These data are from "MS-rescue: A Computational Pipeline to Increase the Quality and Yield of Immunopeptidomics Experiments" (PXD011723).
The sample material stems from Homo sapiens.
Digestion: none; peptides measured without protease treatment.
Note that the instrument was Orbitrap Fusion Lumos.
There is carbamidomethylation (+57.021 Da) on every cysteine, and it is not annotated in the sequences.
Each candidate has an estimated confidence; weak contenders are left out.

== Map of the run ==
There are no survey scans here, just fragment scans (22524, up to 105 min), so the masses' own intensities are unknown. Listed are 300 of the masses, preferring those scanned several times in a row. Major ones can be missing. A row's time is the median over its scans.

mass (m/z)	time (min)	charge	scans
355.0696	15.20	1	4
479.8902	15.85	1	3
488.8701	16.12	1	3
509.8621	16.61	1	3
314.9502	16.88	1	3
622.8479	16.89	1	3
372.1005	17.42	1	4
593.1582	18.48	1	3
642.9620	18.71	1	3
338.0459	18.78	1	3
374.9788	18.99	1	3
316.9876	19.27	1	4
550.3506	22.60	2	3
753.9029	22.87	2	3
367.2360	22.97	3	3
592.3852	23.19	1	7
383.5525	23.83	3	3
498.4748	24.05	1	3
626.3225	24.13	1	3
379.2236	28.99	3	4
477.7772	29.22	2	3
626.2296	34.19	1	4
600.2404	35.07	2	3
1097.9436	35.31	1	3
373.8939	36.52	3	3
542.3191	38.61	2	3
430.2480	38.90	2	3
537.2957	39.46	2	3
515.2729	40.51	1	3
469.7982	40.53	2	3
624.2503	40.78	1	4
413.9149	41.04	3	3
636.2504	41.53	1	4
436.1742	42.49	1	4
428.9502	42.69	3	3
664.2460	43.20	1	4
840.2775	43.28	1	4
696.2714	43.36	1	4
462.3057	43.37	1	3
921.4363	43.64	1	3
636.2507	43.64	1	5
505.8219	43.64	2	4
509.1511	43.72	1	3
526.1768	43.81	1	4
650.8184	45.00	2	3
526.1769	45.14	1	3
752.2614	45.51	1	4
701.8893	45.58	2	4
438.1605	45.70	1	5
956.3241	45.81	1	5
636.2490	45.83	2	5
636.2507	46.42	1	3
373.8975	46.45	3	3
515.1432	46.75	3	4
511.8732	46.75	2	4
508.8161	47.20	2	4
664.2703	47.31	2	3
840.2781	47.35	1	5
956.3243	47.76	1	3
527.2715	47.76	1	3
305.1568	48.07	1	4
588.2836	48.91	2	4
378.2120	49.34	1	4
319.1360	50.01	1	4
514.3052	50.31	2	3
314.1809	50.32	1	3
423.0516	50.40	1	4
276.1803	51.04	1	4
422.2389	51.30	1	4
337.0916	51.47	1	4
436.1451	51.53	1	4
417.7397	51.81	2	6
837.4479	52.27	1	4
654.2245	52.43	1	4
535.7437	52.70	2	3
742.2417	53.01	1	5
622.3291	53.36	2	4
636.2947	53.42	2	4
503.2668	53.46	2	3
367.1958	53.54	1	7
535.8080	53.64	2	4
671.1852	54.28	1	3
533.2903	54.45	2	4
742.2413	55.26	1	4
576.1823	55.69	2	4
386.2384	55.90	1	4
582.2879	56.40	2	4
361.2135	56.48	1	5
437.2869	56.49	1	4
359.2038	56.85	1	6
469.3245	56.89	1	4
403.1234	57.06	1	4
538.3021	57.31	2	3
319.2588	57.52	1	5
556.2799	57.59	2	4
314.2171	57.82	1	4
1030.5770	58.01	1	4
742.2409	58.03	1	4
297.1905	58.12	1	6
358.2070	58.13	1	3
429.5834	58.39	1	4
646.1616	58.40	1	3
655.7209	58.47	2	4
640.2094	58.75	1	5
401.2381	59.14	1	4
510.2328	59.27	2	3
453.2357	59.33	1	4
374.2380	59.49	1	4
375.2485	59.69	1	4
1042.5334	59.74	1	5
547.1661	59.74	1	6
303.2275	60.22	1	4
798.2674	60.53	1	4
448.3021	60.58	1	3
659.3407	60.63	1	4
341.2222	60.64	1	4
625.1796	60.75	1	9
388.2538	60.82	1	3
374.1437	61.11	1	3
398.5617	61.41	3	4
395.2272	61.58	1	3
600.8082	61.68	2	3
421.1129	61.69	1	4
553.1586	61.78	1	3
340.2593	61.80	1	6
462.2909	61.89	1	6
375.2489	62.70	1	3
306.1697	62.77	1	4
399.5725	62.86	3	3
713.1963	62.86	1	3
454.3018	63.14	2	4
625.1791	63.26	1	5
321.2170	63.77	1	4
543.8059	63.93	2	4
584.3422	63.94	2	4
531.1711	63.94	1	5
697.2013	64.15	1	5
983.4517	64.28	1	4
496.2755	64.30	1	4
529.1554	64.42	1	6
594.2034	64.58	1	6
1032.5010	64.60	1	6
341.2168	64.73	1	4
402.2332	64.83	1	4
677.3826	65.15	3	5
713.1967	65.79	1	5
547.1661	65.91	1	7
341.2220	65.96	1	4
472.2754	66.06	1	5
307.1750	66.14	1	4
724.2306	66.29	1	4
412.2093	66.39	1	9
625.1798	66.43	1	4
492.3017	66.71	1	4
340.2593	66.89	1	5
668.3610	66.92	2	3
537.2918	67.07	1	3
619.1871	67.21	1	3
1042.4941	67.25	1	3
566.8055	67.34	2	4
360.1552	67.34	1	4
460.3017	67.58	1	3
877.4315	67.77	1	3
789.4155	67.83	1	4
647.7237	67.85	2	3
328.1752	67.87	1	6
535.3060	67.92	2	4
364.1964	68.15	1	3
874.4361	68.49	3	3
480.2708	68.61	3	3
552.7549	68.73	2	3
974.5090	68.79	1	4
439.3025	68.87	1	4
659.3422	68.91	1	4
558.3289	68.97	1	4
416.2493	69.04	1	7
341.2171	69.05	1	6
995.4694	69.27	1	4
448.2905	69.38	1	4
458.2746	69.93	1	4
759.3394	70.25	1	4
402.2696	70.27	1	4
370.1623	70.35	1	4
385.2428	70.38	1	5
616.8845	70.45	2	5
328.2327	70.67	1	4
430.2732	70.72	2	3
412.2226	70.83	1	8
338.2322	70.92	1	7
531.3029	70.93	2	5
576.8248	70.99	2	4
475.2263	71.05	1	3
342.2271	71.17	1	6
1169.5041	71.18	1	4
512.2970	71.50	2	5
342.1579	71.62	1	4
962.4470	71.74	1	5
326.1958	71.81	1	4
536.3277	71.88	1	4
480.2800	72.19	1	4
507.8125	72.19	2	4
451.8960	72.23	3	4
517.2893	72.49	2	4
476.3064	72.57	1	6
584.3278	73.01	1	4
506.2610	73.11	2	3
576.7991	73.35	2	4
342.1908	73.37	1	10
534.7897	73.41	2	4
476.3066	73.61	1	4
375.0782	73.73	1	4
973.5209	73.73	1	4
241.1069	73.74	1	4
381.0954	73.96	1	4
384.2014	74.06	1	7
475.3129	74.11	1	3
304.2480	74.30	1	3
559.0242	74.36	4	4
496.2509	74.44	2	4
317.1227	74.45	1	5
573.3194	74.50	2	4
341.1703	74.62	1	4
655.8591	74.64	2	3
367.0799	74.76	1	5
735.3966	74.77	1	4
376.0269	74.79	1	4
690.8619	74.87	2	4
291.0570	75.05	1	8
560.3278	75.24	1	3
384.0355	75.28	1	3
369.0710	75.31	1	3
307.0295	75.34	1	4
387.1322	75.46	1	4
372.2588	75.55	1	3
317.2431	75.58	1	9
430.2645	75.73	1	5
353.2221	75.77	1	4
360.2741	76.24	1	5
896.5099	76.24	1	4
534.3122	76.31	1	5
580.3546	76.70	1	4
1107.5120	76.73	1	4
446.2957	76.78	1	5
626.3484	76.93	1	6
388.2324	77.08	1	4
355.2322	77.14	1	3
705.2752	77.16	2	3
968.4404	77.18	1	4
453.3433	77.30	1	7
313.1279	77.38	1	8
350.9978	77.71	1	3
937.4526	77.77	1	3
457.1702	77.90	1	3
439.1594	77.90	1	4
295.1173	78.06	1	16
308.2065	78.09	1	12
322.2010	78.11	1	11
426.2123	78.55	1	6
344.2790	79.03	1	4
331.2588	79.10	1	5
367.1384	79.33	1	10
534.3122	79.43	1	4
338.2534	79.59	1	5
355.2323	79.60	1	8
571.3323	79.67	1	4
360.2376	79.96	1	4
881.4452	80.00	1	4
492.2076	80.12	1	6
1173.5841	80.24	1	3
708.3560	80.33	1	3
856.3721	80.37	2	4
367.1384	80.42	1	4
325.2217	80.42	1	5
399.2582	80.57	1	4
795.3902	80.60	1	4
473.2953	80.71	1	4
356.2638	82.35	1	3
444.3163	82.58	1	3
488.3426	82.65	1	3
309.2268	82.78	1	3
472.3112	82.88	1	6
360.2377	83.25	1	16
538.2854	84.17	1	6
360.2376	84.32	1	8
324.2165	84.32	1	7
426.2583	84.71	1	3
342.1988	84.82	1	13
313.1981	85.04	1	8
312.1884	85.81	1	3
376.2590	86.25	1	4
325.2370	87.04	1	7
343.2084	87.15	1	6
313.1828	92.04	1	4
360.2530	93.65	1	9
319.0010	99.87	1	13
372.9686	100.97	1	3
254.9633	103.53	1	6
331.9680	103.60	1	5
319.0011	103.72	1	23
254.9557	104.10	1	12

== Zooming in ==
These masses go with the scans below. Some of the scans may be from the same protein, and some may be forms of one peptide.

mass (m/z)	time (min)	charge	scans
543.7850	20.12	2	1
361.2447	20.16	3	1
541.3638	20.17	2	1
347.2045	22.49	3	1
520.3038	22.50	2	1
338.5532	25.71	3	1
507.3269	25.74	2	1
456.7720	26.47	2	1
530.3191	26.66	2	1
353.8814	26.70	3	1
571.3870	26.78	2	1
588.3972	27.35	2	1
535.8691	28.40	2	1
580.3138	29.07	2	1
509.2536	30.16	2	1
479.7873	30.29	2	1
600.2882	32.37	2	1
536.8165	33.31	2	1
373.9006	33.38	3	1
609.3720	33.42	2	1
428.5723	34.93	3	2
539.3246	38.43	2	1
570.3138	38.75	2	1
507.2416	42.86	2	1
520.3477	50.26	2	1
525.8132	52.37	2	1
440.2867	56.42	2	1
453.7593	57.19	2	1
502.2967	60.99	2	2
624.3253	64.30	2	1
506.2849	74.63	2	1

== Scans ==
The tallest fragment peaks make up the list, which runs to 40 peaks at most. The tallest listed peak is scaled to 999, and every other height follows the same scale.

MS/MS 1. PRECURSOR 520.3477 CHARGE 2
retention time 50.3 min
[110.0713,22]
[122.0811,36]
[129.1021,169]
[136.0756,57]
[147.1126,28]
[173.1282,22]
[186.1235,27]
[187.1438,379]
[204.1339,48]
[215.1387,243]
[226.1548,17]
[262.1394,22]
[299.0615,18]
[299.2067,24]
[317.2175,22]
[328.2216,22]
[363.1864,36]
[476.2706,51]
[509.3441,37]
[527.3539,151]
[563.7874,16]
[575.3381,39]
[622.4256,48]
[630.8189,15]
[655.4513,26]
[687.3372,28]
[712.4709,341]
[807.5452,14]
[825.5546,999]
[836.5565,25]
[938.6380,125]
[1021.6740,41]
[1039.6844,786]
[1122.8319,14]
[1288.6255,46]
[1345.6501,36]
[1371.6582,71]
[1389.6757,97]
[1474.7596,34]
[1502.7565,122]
Matched peaks:
- y1 +K, 147.1126
- y2 +G, 204.1339
- y3 +L, 317.2175
- y5 +PL, 527.3539
- y6 +K, 655.4513
- y7 +G, 712.4709
- y8 +L, 825.5546
- y9 +L, 938.6380
- b2 +TL, 215.1387
- b3 +L, 328.2216
- b8, 836.5565
- y1-H2O, 129.1021
- y2-H2O, 186.1235
- y3-H2O, 299.2067
- a2, 187.1438
- prec, 1039.6844
- internal KP, 226.1548
Peptide: TLLGKPLLGK [firm]
Protein: Large ribosomal subunit protein bL21m (MRPL21, Q7Z2W9)

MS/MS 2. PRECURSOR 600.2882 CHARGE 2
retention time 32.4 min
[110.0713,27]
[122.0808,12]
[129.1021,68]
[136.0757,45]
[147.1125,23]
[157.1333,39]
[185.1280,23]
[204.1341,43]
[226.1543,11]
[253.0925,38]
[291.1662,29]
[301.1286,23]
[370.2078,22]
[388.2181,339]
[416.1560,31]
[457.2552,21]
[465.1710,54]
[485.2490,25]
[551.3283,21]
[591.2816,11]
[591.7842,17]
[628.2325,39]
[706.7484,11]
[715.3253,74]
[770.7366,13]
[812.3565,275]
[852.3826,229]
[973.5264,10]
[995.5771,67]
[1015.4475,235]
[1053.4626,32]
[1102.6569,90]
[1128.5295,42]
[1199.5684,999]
Matched peaks:
- y1 +K, 147.1125
- y2 +G, 204.1341
- y3 +S, 291.1662
- y4 +P, 388.2181
- y7 +DPD, 715.3253
- y8 +H, 852.3826
- y9 +Y, 1015.4475
- y10 +L, 1128.5295
- b2 +AL, 185.1280
- b4 +YH, 485.2490
- b7 +DPD, 812.3565
- b10 +PSG, 1053.4626
- y1-H2O, 129.1021
- y4-H2O, 370.2078
- a2, 157.1333
- a4, 457.2552
- prec-H2O 2+, 591.2816
- prec, 1199.5684
- internal HD, 253.0925
- internal YH, 301.1286
- internal YHD, 416.1560
- internal HDPD, 465.1710
- Imm-H, 110.0713
- Imm-Y, 136.0757
Peptide: ALYHDPDPSGK [firm]
Protein: Transportin-3 (TNPO3, Q9Y5L0)

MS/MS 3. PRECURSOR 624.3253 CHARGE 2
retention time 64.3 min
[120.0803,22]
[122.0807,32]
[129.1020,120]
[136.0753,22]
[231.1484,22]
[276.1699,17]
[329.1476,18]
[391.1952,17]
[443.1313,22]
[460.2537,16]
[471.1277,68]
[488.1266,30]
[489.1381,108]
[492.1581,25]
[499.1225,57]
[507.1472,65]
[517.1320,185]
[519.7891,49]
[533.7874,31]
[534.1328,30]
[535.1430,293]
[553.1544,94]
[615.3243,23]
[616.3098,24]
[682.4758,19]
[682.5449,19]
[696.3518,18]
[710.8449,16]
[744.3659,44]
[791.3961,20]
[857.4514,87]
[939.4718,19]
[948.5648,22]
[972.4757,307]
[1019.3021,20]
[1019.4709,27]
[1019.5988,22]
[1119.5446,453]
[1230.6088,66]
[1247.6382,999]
Matched peaks:
- y2 +FY, 329.1476
- y6, 744.3659
- y7 +L, 857.4514
- y8 +D, 972.4757
- y9 +F, 1119.5446
- b2 +KF, 276.1699
- b3 +D, 391.1952
- b8 2+, 460.2537
- b9 2+ +F, 533.7874
- prec-H2O 2+, 615.3243
- prec, 1247.6382
- Imm-F, 120.0803
- Imm-Y, 136.0753
Peptide: KFDLSRATFY [firm]
Protein: Protein kinase C theta type (PRKCQ, Q04759)

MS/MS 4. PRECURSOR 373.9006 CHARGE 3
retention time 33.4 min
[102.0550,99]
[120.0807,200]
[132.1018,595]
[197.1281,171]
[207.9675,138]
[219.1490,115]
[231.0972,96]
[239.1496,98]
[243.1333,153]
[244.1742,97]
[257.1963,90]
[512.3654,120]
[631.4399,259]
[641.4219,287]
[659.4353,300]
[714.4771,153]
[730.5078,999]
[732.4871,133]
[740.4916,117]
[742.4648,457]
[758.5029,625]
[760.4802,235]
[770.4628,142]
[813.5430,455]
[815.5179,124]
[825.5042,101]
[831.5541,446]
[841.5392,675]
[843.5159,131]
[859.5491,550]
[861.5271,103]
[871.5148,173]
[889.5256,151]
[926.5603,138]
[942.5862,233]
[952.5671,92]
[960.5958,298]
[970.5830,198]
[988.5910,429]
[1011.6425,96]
Matched peaks:
- y1 +L, 132.1018
- b4, 512.3654
- b5 +F, 659.4353
- b6 +V, 758.5029
- b7 +T, 859.5491
- b8 +E, 988.5910
- y2-H2O, 243.1333
- b2-NH3, 239.1496
- b2-NH3 2+, 120.0807
- b5-H2O, 641.4219
- b6-H2O, 740.4916
- b7-H2O, 841.5392
- b8-H2O, 970.5830
- a5, 631.4399
- a6, 730.5078
- a7, 831.5541
- a8, 960.5958
- internal TE, 231.0972
- internal KK, 257.1963
- Imm-E, 102.0550
Peptide: VRKKFVTEL [firm]
Protein: Protein furry homolog-like (FRYL, O94915)

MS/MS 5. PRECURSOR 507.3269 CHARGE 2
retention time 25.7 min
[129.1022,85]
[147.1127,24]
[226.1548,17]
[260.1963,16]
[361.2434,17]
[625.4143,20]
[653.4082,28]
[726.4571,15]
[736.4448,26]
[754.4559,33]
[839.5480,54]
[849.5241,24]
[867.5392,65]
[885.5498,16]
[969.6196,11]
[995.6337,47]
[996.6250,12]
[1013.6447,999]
Matched peaks:
- y1 +K, 147.1127
- y2 +L, 260.1963
- y3 +T, 361.2434
- b6, 653.4082
- b7 +T, 754.4559
- b8 +L, 867.5392
- y1-H2O, 129.1022
- b7-H2O, 736.4448
- b8-H2O, 849.5241
- a6, 625.4143
- a7, 726.4571
- a8, 839.5480
- prec, 1013.6447
Peptide: RAKTPVTLK [good]
Protein: Lamina-associated polypeptide 2, isoforms beta/gamma (TMPO, P42167)

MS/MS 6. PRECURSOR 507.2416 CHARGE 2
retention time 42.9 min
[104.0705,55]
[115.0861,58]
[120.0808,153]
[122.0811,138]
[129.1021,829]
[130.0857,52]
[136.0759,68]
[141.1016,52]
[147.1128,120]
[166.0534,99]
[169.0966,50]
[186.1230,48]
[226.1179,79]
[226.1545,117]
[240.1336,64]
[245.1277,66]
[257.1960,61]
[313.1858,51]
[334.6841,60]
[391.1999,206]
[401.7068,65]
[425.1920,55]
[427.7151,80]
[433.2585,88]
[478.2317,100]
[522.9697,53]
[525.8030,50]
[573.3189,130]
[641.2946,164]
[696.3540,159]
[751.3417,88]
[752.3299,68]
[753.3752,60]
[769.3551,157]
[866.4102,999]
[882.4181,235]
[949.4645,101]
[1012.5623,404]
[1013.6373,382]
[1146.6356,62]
Matched peaks:
- y1 +M(+15.99), 166.0534
- y3 +PK, 391.1999
- y4 +S, 478.2317
- y5 +Y, 641.2946
- y6 +Q, 769.3551
- y7 +P, 866.4102
- b2 +FP, 245.1277
- y6-H2O, 751.3417
- y6-NH3, 752.3299
- y7-NH3 2+, 425.1920
- internal SPK, 313.1858
- Imm-F, 120.0808
- Imm-Y, 136.0759
Peptide: FPQYSPKM(+15.99) [firm]
Protein: DNA-dependent protein kinase catalytic subunit (PRKDC, P78527)

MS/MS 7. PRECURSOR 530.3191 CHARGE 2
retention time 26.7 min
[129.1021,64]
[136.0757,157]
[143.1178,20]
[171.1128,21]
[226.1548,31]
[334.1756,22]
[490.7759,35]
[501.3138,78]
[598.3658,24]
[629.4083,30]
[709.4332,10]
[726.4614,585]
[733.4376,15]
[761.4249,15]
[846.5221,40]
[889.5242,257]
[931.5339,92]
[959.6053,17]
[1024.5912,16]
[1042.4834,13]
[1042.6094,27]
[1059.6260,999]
Matched peaks:
- y4, 501.3138
- y5 +K, 629.4083
- y6 +P, 726.4614
- y7 +Y, 889.5242
- b2 +GL, 171.1128
- b3 +Y, 334.1756
- y1-H2O, 129.1021
- y6-NH3, 709.4332
- a2, 143.1178
- prec, 1059.6260
- internal PK, 226.1548
- Imm-Y, 136.0757
Peptide: GLYPKPRTK [firm]
Protein: F-box DNA helicase 1 (FBH1, Q8NFZ0)

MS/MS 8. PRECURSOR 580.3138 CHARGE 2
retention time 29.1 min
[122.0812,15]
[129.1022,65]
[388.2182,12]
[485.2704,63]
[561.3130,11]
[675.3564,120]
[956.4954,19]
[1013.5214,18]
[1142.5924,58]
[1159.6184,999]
Matched peaks:
- y4, 388.2182
- y5 +P, 485.2704
- b4, 561.3130
- b5 +N, 675.3564
- b8 +PPS, 956.4954
- b9 +G, 1013.5214
- y1-H2O, 129.1022
- prec, 1159.6184
Peptide: RQIYNPPSGK [firm]
Protein: Apoptosis inhibitor 5 (API5, Q9BZZ5)

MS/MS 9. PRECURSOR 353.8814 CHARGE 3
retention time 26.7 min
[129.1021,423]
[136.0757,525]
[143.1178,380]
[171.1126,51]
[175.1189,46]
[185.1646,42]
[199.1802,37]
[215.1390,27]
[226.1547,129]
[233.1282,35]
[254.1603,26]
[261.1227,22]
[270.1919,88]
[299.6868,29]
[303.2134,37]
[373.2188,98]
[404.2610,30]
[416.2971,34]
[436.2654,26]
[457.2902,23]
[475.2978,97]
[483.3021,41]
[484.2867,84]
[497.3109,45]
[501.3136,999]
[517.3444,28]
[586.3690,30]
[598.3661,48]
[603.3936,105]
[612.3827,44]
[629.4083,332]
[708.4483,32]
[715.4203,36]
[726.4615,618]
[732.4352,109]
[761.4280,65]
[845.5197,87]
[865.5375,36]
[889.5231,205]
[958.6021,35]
The same neutral mass as scan 7, at another charge and at about the same time. The peaks in common include scan 7's b2, y4, y5, y6 and y7.
Matched peaks:
- y3 +RTK, 404.2610
- y4 +P, 501.3136
- y5 +K, 629.4083
- y6 +P, 726.4615
- y7 +Y, 889.5231
- b2 +GL, 171.1126
- y1-H2O, 129.1021
- y4-H2O, 483.3021
- y4-NH3, 484.2867
- y5-NH3, 612.3827
- y6-H2O, 708.4483
- y7-H2O 2+, 436.2654
- a2, 143.1178
- internal PK, 226.1547
- internal YP-CO, 233.1282
- internal PR, 254.1603
- internal YP, 261.1227
- Imm-Y, 136.0757
Peptide: GLYPKPRTK [firm]
Protein: F-box DNA helicase 1 (FBH1, Q8NFZ0)

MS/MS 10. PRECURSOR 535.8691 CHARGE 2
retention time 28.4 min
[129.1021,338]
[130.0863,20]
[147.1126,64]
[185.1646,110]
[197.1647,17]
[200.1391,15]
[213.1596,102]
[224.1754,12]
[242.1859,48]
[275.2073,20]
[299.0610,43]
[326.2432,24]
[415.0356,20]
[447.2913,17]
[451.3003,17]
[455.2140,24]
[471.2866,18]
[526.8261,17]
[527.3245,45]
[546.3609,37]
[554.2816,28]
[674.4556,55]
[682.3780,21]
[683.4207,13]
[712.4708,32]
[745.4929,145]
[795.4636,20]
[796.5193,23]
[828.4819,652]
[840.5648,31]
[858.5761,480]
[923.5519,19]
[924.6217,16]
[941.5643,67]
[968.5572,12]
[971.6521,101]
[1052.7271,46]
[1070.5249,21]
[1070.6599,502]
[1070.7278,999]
Matched peaks:
- y1 +K, 147.1126
- y2 +K, 275.2073
- y4 +TA, 447.2913
- y5 +V, 546.3609
- y6 +K, 674.4556
- y7 +A, 745.4929
- y8 +I, 858.5761
- y9 +I, 971.6521
- b2 +VI, 213.1596
- b3 +I, 326.2432
- b9, 924.6217
- y1-H2O, 129.1021
- y1-NH3, 130.0863
- y8-H2O, 840.5648
- a2, 185.1646
- prec, 1070.7278
Peptide: VIIAKVTAKK [firm]
Protein: MICOS complex subunit MIC27 (APOOL, Q6UXV4)
Looks chimeric with: KLPEEVVKK (2+), giving b2 242.1859, b7 795.4636, y7 828.4819, b8 923.5519, y8 941.5643

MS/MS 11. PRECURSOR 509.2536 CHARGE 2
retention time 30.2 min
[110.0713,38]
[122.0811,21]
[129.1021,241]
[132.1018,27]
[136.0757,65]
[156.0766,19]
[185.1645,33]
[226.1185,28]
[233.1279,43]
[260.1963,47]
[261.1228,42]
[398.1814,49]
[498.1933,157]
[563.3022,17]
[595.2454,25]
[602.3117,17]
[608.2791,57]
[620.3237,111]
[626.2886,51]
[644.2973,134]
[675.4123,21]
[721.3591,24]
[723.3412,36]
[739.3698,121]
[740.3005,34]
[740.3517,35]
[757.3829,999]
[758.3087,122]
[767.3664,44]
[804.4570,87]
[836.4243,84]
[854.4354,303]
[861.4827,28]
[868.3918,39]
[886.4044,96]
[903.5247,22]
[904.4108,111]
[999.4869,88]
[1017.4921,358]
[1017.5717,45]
Matched peaks:
- y1 +L, 132.1018
- y2 +K, 260.1963
- y5 +STD, 563.3022
- y6 +G, 620.3237
- y7 +H, 757.3829
- y8 +P, 854.4354
- b2 +YP, 261.1228
- b3 +H, 398.1814
- b7, 758.3087
- b8 +K, 886.4044
- y6-H2O, 602.3117
- y7-H2O, 739.3698
- y7-NH3, 740.3517
- y8-H2O, 836.4243
- b7-H2O, 740.3005
- b8-H2O, 868.3918
- a2, 233.1279
- prec, 1017.4921
- internal PHGSTD, 595.2454
- Imm-H, 110.0713
- Imm-Y, 136.0757
Peptide: YPHGSTDKL [firm]
Protein: Proteasome subunit beta type-7 (PSMB7, Q99436)

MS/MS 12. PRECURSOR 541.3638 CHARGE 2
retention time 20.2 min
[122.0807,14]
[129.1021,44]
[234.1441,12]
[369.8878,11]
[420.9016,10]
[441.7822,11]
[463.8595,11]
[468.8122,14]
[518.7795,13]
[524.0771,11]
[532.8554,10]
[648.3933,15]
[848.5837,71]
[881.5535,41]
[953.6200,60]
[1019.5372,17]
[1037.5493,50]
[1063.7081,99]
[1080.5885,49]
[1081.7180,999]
Matched peaks:
- y2 +SK, 234.1441
- y8, 953.6200
- b7, 848.5837
- y1-H2O, 129.1021
- y8-NH3 2+, 468.8122
- prec-NH3 2+, 532.8554
- prec, 1081.7180
Peptide: KIRKPPKSK [good]
Protein: Ribonuclease P protein subunit p38 (RPP38, P78345)

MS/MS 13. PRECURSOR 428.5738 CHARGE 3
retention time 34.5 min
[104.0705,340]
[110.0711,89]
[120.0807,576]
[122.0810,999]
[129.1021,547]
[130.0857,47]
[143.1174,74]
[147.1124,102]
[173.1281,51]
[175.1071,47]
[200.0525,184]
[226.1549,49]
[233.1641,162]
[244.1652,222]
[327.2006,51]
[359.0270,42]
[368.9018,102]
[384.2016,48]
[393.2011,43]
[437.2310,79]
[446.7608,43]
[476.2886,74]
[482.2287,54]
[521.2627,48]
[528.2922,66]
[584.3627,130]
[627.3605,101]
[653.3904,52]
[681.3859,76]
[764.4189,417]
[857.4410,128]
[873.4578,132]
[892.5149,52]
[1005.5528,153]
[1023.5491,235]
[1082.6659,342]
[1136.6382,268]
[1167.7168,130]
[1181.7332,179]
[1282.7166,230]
Matched peaks:
- y1 +K, 147.1124
- y2 +P, 244.1652
- y4 +FH, 528.2922
- y5 +V, 627.3605
- y6 +H, 764.4189
- y7 +K, 892.5149
- y7 2+, 446.7608
- y8 +M, 1023.5491
- y9 +L, 1136.6382
- y1-H2O, 129.1021
- y1-NH3, 130.0857
- y2-H2O, 226.1549
- a2, 233.1641
- internal HVF, 384.2016
- internal HVFH, 521.2627
- Imm-H, 110.0711
- Imm-F, 120.0807
Peptide: FLMKHVFHPK [firm]
Protein: DNA-dependent protein kinase catalytic subunit (PRKDC, P78527)

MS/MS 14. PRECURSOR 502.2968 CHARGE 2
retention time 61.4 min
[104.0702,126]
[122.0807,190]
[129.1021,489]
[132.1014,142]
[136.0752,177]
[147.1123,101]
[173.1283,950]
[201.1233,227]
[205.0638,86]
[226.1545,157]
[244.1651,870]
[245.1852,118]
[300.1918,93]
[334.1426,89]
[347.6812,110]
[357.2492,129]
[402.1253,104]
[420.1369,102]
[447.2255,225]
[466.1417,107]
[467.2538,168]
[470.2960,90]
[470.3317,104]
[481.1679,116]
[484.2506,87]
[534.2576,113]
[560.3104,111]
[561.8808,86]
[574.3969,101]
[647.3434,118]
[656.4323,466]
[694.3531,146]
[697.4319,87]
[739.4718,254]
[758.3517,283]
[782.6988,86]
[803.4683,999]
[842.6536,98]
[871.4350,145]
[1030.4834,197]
Matched peaks:
- y1 +K, 147.1123
- y2 +P, 244.1651
- y3 +I, 357.2492
- y4 +L, 470.3317
- y6 +SV, 656.4323
- y7 +M(+15.99), 803.4683
- b2 +SL, 201.1233
- b5 +M(+15.99)SV, 534.2576
- b6 +L, 647.3434
- y1-H2O, 129.1021
- y2-H2O, 226.1545
- y7-CH4SO, 739.4718
- a2, 173.1283
- prec-CH4SO 2+, 470.2960
- internal SVL, 300.1918
- internal M(+15.99)SV, 334.1426
- internal LM(+15.99)SV, 447.2255
Peptide: SLM(+15.99)SVLIPK [firm]
Protein: ORM1-like protein 3 (ORMDL3, Q8N138)

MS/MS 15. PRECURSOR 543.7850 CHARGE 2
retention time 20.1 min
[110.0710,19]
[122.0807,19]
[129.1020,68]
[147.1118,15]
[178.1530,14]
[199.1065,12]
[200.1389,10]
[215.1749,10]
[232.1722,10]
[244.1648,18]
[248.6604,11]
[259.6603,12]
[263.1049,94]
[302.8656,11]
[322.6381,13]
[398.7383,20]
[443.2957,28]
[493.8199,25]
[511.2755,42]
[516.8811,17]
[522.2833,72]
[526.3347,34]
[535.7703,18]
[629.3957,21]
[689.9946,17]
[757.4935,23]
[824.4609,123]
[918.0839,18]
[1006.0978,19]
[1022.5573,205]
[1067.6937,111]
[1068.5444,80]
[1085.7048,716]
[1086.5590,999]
Matched peaks: none
Peptide: unassigned

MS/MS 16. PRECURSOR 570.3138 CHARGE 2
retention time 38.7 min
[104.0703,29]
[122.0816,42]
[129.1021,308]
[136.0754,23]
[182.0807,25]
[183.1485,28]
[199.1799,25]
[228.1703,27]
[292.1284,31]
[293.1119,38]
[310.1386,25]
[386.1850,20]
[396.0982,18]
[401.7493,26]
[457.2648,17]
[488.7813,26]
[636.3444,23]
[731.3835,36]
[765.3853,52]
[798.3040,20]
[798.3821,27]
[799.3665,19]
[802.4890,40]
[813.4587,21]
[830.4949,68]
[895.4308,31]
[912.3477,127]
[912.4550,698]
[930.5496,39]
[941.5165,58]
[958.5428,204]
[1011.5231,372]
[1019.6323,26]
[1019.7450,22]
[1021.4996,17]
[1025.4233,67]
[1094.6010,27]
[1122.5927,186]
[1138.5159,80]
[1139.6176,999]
Matched peaks:
- y1 +Y, 182.0807
- y2 +Q, 310.1386
- y5 +RAV, 636.3444
- y6 +E, 765.3853
- y7 +F, 912.4550
- y8 +V, 1011.5231
- b2 +KV, 228.1703
- b8, 958.5428
- y2-H2O, 292.1284
- y2-NH3, 293.1119
- y7-NH3, 895.4308
- b7-NH3, 813.4587
- b8-NH3, 941.5165
- a8, 930.5496
- prec, 1139.6176
- Imm-Y, 136.0754
Peptide: KVFERAVQY [firm]
Protein: Protein RRP5 homolog (PDCD11, Q14690)

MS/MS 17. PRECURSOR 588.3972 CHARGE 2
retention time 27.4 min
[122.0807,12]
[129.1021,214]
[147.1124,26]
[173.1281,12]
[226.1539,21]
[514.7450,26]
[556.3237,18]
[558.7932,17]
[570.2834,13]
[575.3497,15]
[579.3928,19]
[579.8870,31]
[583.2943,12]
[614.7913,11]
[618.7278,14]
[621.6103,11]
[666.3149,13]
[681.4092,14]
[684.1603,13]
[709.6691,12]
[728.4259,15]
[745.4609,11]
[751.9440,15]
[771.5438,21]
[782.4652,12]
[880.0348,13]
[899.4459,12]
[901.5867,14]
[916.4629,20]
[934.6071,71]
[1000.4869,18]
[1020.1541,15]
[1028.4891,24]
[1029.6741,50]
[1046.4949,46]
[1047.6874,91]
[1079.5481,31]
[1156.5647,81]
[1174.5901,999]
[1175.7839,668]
Matched peaks:
- y1 +K, 147.1124
- y7, 771.5438
- y8 +Y, 934.6071
- y9 +L, 1047.6874
- b5, 575.3497
- b8 +KVV, 901.5867
- b9 +K, 1029.6741
- y1-H2O, 129.1021
- prec-H2O 2+, 579.3928
- prec-NH3 2+, 579.8870
- prec, 1175.7839
Peptide: KLYAVKVVKK [good]
Protein: Serine/threonine-protein kinase greatwall (MASTL, Q96GX5)

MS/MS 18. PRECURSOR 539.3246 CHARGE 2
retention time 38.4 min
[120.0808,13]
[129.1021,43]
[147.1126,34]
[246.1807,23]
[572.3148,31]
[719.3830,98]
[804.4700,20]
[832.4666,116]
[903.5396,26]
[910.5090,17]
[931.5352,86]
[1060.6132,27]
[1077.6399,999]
Matched peaks:
- y1 +K, 147.1126
- y2 +V, 246.1807
- b5, 572.3148
- b6 +F, 719.3830
- b7 +L, 832.4666
- b8 +V, 931.5352
- y1-H2O, 129.1021
- a7, 804.4700
- a8, 903.5396
- prec, 1077.6399
- Imm-F, 120.0808
Peptide: LSRSQFLVK [good]
Protein: RAD9, HUS1, RAD1-interacting nuclear orphan protein 1 (RHNO1, Q9BSD3)

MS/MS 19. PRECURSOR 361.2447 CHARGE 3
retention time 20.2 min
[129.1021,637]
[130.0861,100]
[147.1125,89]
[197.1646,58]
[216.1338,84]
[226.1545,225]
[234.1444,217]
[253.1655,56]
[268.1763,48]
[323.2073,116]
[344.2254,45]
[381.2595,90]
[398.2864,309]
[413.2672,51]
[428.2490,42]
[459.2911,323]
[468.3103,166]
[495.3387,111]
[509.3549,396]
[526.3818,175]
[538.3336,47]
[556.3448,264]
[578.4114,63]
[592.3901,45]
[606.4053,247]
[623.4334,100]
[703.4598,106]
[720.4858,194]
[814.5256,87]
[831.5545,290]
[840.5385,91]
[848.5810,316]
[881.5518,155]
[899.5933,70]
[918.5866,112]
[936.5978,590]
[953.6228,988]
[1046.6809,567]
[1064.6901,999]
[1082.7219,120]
The same neutral mass as scan 12, in a different charge state and at about the same time. The peaks in common include that scan's b7, y2 and y8.
Matched peaks:
- y1 +K, 147.1125
- y2 +S, 234.1444
- y4 +PK, 459.2911
- y5 +P, 556.3448
- y7 +RK, 840.5385
- y8 +I, 953.6228
- b3 +KIR, 398.2864
- b4 +K, 526.3818
- b5 +P, 623.4334
- b6 +P, 720.4858
- b7 +K, 848.5810
- b8 2+ +S, 468.3103
- y1-H2O, 129.1021
- y1-NH3, 130.0861
- y2-H2O, 216.1338
- y3-H2O, 344.2254
- y5-H2O, 538.3336
- y8-NH3, 936.5978
- b3-NH3, 381.2595
- b4-NH3, 509.3549
- b5-NH3, 606.4053
- b6-NH3, 703.4598
- b7-NH3, 831.5545
- b8-NH3, 918.5866
- internal KP, 226.1545
- internal KPP, 323.2073
- internal IRKP, 495.3387
Peptide: KIRKPPKSK [firm]
Protein: Ribonuclease P protein subunit p38 (RPP38, P78345)

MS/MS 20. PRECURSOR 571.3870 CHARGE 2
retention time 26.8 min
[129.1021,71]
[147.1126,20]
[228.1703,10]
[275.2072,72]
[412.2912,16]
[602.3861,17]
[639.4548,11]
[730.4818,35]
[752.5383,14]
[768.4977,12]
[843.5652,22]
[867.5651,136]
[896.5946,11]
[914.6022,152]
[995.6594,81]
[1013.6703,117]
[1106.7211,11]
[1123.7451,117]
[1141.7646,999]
Matched peaks:
- y1 +K, 147.1126
- y2 +K, 275.2072
- y5 +VID, 602.3861
- y6 +K, 730.4818
- y7 +I, 843.5652
- y8 +A, 914.6022
- y9 +V, 1013.6703
- b2 +KV, 228.1703
- b4 +AI, 412.2912
- b6 +KV, 639.4548
- b7 +I, 752.5383
- b8 +D, 867.5651
- b9 +K, 995.6594
- y1-H2O, 129.1021
- y8-H2O, 896.5946
- prec, 1141.7646
Peptide: KVAIKVIDKK [firm]
Protein: Hormonally up-regulated neu tumor-associated kinase (HUNK, P57058)

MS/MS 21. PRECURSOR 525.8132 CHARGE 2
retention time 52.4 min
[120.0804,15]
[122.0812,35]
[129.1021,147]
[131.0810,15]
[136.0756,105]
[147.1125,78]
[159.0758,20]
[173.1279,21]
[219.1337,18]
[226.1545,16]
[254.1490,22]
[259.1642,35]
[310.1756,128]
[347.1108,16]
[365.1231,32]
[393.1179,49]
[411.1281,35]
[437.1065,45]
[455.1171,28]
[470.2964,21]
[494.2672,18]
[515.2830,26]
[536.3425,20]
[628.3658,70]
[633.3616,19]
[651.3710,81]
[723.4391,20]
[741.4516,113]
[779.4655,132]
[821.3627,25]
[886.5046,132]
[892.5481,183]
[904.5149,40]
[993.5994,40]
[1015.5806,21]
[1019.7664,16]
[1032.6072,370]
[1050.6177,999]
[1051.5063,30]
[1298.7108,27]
Matched peaks:
- y1 +K, 147.1125
- y2 +Y, 310.1756
- y4 +LI, 536.3425
- y5 +D, 651.3710
- y6 +K, 779.4655
- y7 +L, 892.5481
- y8 +T, 993.5994
- b2 +GT, 159.0758
- b5 +LKD, 515.2830
- b6 +L, 628.3658
- b7 +I, 741.4516
- b8 +Y, 904.5149
- y1-H2O, 129.1021
- y5-H2O, 633.3616
- b3-H2O, 254.1490
- b7-H2O, 723.4391
- b8-H2O, 886.5046
- a2, 131.0810
- prec, 1050.6177
- internal LKDL, 470.2964
- Imm-Y, 136.0756
Peptide: GTLKDLIYK [firm]
Protein: PX domain-containing protein kinase-like protein (PXK, Q7Z7A4)

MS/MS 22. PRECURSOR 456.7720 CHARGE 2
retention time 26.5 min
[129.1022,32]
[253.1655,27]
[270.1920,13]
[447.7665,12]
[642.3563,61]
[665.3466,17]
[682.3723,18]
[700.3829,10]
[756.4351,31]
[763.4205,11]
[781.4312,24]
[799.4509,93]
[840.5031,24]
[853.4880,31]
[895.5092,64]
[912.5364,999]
Matched peaks:
- y7, 756.4351
- b6, 682.3723
- b7 +V, 781.4312
- y6-NH3, 642.3563
- b6-NH3, 665.3466
- b7-H2O, 763.4205
- prec-H2O 2+, 447.7665
- prec, 912.5364
Peptide: RPQSGRVL [good]
Protein: 5-hydroxymethyl-dUMP N-hydrolase (DNPH1, O43598)

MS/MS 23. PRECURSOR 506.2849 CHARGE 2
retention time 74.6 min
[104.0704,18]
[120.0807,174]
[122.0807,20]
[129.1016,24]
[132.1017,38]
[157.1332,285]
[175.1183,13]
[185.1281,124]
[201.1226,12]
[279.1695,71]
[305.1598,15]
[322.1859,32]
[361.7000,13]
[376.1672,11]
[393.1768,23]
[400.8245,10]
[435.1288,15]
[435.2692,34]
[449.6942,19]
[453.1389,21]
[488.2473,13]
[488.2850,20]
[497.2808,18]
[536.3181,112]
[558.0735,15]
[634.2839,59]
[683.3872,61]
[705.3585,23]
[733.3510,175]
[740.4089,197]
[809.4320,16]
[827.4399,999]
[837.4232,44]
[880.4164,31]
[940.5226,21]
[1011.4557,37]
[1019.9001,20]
Matched peaks:
- y1 +R, 175.1183
- y2 +F, 322.1859
- y3 +I, 435.2692
- y4 +T, 536.3181
- y5 +F, 683.3872
- y6 +G, 740.4089
- y7 +S, 827.4399
- y8 +L, 940.5226
- b2 +AL, 185.1281
- y2-NH3, 305.1598
- y6-H2O 2+, 361.7000
- y7-H2O, 809.4320
- a2, 157.1332
- prec-H2O 2+, 497.2808
- internal LS, 201.1226
- internal SGFT, 393.1768
- Imm-F, 120.0807
Peptide: ALSGFTIFR [firm]
Protein: Glutamate-rich WD repeat-containing protein 1 (GRWD1, Q9BQ67)

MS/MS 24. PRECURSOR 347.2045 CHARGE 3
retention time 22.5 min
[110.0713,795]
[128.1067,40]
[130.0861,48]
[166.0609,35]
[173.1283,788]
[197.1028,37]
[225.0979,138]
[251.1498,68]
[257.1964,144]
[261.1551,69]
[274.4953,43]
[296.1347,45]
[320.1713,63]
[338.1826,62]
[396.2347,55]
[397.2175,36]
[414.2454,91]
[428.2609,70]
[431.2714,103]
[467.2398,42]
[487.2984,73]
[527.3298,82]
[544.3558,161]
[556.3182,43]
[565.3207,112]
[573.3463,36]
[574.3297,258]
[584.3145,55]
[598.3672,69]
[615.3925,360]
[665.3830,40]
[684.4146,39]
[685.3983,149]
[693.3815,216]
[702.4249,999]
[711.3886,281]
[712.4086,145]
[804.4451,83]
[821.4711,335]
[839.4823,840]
Matched peaks:
- y3 +RQK, 431.2714
- y4 +I, 544.3558
- y5 +A, 615.3925
- y6 +S, 702.4249
- y7 +H, 839.4823
- b3 +SLH, 338.1826
- y1-NH3, 130.0861
- y3-NH3, 414.2454
- y4-NH3, 527.3298
- y5-NH3, 598.3672
- y6-H2O, 684.4146
- y6-NH3, 685.3983
- y7-H2O, 821.4711
- b3-H2O, 320.1713
- a2, 173.1283
- internal HS-CO, 197.1028
- internal HS, 225.0979
- internal LH, 251.1498
- internal HSA, 296.1347
- internal SAIR, 428.2609
- Imm-H, 110.0713
Peptide: SLHSAIRQK [firm]
Protein: Pseudouridylate synthase PUS7L (PUS7L, Q9H0K6)

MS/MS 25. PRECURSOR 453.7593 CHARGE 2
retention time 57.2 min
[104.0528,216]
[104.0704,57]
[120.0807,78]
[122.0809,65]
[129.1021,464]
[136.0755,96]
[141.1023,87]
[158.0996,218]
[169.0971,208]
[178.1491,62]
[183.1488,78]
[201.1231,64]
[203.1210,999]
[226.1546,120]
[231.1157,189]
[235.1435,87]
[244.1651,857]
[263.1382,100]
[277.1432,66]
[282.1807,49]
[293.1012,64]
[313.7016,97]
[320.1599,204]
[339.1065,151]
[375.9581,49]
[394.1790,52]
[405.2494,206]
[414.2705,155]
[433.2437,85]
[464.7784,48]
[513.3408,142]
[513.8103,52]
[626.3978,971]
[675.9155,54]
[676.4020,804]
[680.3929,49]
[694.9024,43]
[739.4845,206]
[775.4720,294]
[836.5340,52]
Matched peaks:
- y2 +PK, 244.1651
- y4 +GI, 414.2705
- y5 +V, 513.3408
- y6 +Y, 676.4020
- y7 +V, 775.4720
- b2 +MV, 231.1157
- b3 +Y, 394.1790
- y1-H2O, 129.1021
- y2-H2O, 226.1546
- a2, 203.1210
- internal VY-CO, 235.1435
- internal VY, 263.1382
- internal YVG, 320.1599
- internal YVGI, 433.2437
- Imm-M, 104.0528
- Imm-Y, 136.0755
Peptide: MVYVGIPK [firm]
Protein: Lysine-specific demethylase 3A (KDM3A, Q9Y4C1)

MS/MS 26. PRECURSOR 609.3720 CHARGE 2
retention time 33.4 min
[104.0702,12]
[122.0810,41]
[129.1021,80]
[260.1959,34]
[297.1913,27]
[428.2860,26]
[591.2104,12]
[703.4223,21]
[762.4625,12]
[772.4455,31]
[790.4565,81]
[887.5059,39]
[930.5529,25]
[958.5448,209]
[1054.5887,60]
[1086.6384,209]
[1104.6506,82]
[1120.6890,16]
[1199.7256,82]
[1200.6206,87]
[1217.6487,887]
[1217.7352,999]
Matched peaks:
- y2 +KL, 260.1959
- y4 +PA, 428.2860
- b6, 703.4223
- b7 +S, 790.4565
- b8 +P, 887.5059
- b9 +A, 958.5448
- b10 +K, 1086.6384
- b7-H2O, 772.4455
- a7, 762.4625
- a9, 930.5529
- prec, 1217.7352
- internal PAK, 297.1913
Peptide: RLKAYASPAKL [firm]
Protein: Glutamine amidotransferase-like class 1 domain-containing protein 1 (GATD1, Q8NB37)

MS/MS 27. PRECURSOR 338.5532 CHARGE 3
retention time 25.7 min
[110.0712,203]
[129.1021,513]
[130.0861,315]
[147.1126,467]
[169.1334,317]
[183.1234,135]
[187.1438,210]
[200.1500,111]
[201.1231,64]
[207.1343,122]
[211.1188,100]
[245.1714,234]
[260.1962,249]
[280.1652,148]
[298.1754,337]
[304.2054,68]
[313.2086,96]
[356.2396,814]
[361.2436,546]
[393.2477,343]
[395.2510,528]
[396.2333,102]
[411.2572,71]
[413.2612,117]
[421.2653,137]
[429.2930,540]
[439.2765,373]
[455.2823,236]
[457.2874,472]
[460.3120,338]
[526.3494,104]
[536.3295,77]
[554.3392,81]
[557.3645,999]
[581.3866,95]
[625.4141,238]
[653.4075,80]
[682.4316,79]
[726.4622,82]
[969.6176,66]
The same neutral mass as scan 5, in a different charge state and at about the same time. Recurring here: that scan's b6, y1, y2 and y3.
Matched peaks:
- y1 +K, 147.1126
- y2 +L, 260.1962
- y3 +T, 361.2436
- y4 +V, 460.3120
- y5 +P, 557.3645
- b3 +RAK, 356.2396
- b4 +T, 457.2874
- b5 +P, 554.3392
- b6 +V, 653.4075
- y1-H2O, 129.1021
- y1-NH3, 130.0861
- b2-NH3, 211.1188
- b4-H2O, 439.2765
- b5-H2O, 536.3295
- a2, 200.1500
- a4, 429.2930
- a6, 625.4141
- internal VT, 201.1231
- internal TPV-H2O, 280.1652
- internal TPV, 298.1754
- internal PVTL, 411.2572
Peptide: RAKTPVTLK [firm]
Protein: Lamina-associated polypeptide 2, isoforms beta/gamma (TMPO, P42167)

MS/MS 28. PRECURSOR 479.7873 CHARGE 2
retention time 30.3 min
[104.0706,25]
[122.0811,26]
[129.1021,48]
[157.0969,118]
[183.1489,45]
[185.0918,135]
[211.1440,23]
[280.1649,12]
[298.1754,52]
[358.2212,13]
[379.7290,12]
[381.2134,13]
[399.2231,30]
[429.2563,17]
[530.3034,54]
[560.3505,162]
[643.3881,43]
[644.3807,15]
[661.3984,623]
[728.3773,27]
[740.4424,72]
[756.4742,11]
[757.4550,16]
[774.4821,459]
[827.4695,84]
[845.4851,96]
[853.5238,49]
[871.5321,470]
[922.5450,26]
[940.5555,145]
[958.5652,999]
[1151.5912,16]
Matched peaks:
- y5, 560.3505
- y6 +T, 661.3984
- y7 +I, 774.4821
- y8 +P, 871.5321
- b2 +SP, 185.0918
- b3 +I, 298.1754
- b4 +T, 399.2231
- b8, 827.4695
- y6-H2O, 643.3881
- y7-H2O, 756.4742
- y7-NH3, 757.4550
- y8-H2O, 853.5238
- b3-H2O, 280.1649
- b4-H2O, 381.2134
- a2, 157.0969
- prec, 958.5652
- internal PI-CO, 183.1489
- internal PI, 211.1440
- internal GRSK, 429.2563
Peptide: SPITGRSKL [firm]
Protein: Metalloendopeptidase OMA1, mitochondrial (OMA1, Q96E52)

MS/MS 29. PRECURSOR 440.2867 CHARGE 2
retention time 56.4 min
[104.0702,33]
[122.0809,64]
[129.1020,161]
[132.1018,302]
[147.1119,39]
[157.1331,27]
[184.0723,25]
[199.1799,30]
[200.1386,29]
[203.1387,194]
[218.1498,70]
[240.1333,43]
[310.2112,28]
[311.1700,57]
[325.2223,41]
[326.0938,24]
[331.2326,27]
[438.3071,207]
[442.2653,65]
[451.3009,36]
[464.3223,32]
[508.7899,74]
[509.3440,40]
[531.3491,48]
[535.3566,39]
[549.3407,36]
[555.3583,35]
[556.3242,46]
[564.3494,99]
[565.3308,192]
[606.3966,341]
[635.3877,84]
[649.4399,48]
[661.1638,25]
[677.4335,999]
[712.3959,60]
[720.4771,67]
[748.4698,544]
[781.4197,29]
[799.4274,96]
Matched peaks:
- y1 +L, 132.1018
- y2 +A, 203.1387
- y5 +PAA, 442.2653
- b3 +KPV, 325.2223
- b4 +I, 438.3071
- b5 +P, 535.3566
- b6 +A, 606.3966
- b7 +A, 677.4335
- b8 +A, 748.4698
- a7, 649.4399
- a8, 720.4771
- internal PAA, 240.1333
- internal PVI, 310.2112
- internal PAAA, 311.1700
- internal PVIPAA, 549.3407
Peptide: KPVIPAAAL [firm]
Protein: Protein C-ets-1 (ETS1, P14921)

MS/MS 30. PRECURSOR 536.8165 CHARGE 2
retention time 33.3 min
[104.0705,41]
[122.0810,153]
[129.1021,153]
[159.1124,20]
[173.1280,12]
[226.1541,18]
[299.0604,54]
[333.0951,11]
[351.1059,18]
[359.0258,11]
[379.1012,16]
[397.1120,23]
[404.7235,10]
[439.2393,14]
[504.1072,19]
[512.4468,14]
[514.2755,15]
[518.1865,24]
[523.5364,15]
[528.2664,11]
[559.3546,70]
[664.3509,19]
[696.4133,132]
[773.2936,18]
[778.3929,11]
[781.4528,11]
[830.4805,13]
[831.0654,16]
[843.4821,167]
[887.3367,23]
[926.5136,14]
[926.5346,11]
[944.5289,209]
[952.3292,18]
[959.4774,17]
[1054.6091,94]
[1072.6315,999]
Matched peaks:
- y5, 559.3546
- y6 +H, 696.4133
- y7 +F, 843.4821
- y8 +T, 944.5289
- b4, 514.2755
- y8-H2O, 926.5136
Peptide: KTFHGLLTR [firm]
Protein: Carabin (TBC1D10C, Q8IV04)

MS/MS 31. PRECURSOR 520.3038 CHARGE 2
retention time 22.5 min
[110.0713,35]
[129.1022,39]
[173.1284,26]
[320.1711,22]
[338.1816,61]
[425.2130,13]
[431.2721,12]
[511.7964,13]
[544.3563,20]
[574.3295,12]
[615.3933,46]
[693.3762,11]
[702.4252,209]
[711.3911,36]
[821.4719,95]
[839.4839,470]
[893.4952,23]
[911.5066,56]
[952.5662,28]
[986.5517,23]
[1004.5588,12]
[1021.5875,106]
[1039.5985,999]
The same neutral mass as scan 24, at another charge and at about the same time. The peaks in common include that scan's b3, y3, y4, y5, y6 and y7.
Matched peaks:
- y3 +RQK, 431.2721
- y4 +I, 544.3563
- y5 +A, 615.3933
- y6 +S, 702.4252
- y7 +H, 839.4839
- y8 +L, 952.5662
- b3 +SLH, 338.1816
- b4 +S, 425.2130
- b8, 893.4952
- y1-H2O, 129.1022
- y7-H2O, 821.4719
- b3-H2O, 320.1711
- a2, 173.1284
- prec, 1039.5985
- Imm-H, 110.0713
Peptide: SLHSAIRQK [firm]
Protein: Pseudouridylate synthase PUS7L (PUS7L, Q9H0K6)

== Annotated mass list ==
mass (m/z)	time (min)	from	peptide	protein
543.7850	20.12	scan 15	unknown	-
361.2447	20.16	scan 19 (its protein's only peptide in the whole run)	KIRKPPKSK	RPP38 (rests on one peptide)
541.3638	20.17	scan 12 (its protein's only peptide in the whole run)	KIRKPPKSK	RPP38 (rests on one peptide)
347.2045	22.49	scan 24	SLHSAIRQK	PUS7L
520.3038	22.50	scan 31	SLHSAIRQK	PUS7L
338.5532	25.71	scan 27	RAKTPVTLK	TMPO
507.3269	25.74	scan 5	RAKTPVTLK	TMPO
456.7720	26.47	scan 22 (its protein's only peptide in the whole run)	RPQSGRVL	DNPH1 (rests on one peptide)
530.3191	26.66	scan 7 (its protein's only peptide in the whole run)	GLYPKPRTK	FBH1 (rests on one peptide)
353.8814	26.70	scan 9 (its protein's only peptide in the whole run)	GLYPKPRTK	FBH1 (rests on one peptide)
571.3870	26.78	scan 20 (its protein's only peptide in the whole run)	KVAIKVIDKK	HUNK (rests on one peptide)
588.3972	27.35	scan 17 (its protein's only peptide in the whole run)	KLYAVKVVKK	MASTL (rests on one peptide)
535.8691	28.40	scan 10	VIIAKVTAKK	APOOL
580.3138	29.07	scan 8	RQIYNPPSGK	API5
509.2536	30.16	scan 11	YPHGSTDKL	PSMB7
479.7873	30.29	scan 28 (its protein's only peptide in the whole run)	SPITGRSKL	OMA1 (rests on one peptide)
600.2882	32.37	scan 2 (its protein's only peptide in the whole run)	ALYHDPDPSGK	TNPO3 (rests on one peptide)
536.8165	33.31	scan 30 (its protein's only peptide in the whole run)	KTFHGLLTR	TBC1D10C (rests on one peptide)
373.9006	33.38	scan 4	VRKKFVTEL	FRYL
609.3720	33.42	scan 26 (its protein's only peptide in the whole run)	RLKAYASPAKL	GATD1 (rests on one peptide)
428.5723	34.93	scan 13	FLMKHVFHPK	PRKDC
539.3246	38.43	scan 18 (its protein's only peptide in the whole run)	LSRSQFLVK	RHNO1 (rests on one peptide)
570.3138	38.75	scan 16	KVFERAVQY	PDCD11
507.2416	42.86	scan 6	FPQYSPKM(+15.99)	PRKDC
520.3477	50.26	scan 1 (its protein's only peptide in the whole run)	TLLGKPLLGK	MRPL21 (rests on one peptide)
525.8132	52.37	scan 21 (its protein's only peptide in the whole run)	GTLKDLIYK	PXK (rests on one peptide)
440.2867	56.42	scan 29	KPVIPAAAL	ETS1
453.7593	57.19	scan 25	MVYVGIPK	KDM3A
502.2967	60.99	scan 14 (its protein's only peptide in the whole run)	SLM(+15.99)SVLIPK	ORMDL3 (rests on one peptide)
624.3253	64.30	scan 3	KFDLSRATFY	PRKCQ
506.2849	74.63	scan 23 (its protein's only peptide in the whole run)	ALSGFTIFR	GRWD1 (rests on one peptide)

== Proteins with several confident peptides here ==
- Scans 6 and 13: 2 peptides of DNA-dependent protein kinase catalytic subunit (PRKDC, P78527). These scans cover residues 446-453 and 2218-2227 of its 4128 residues.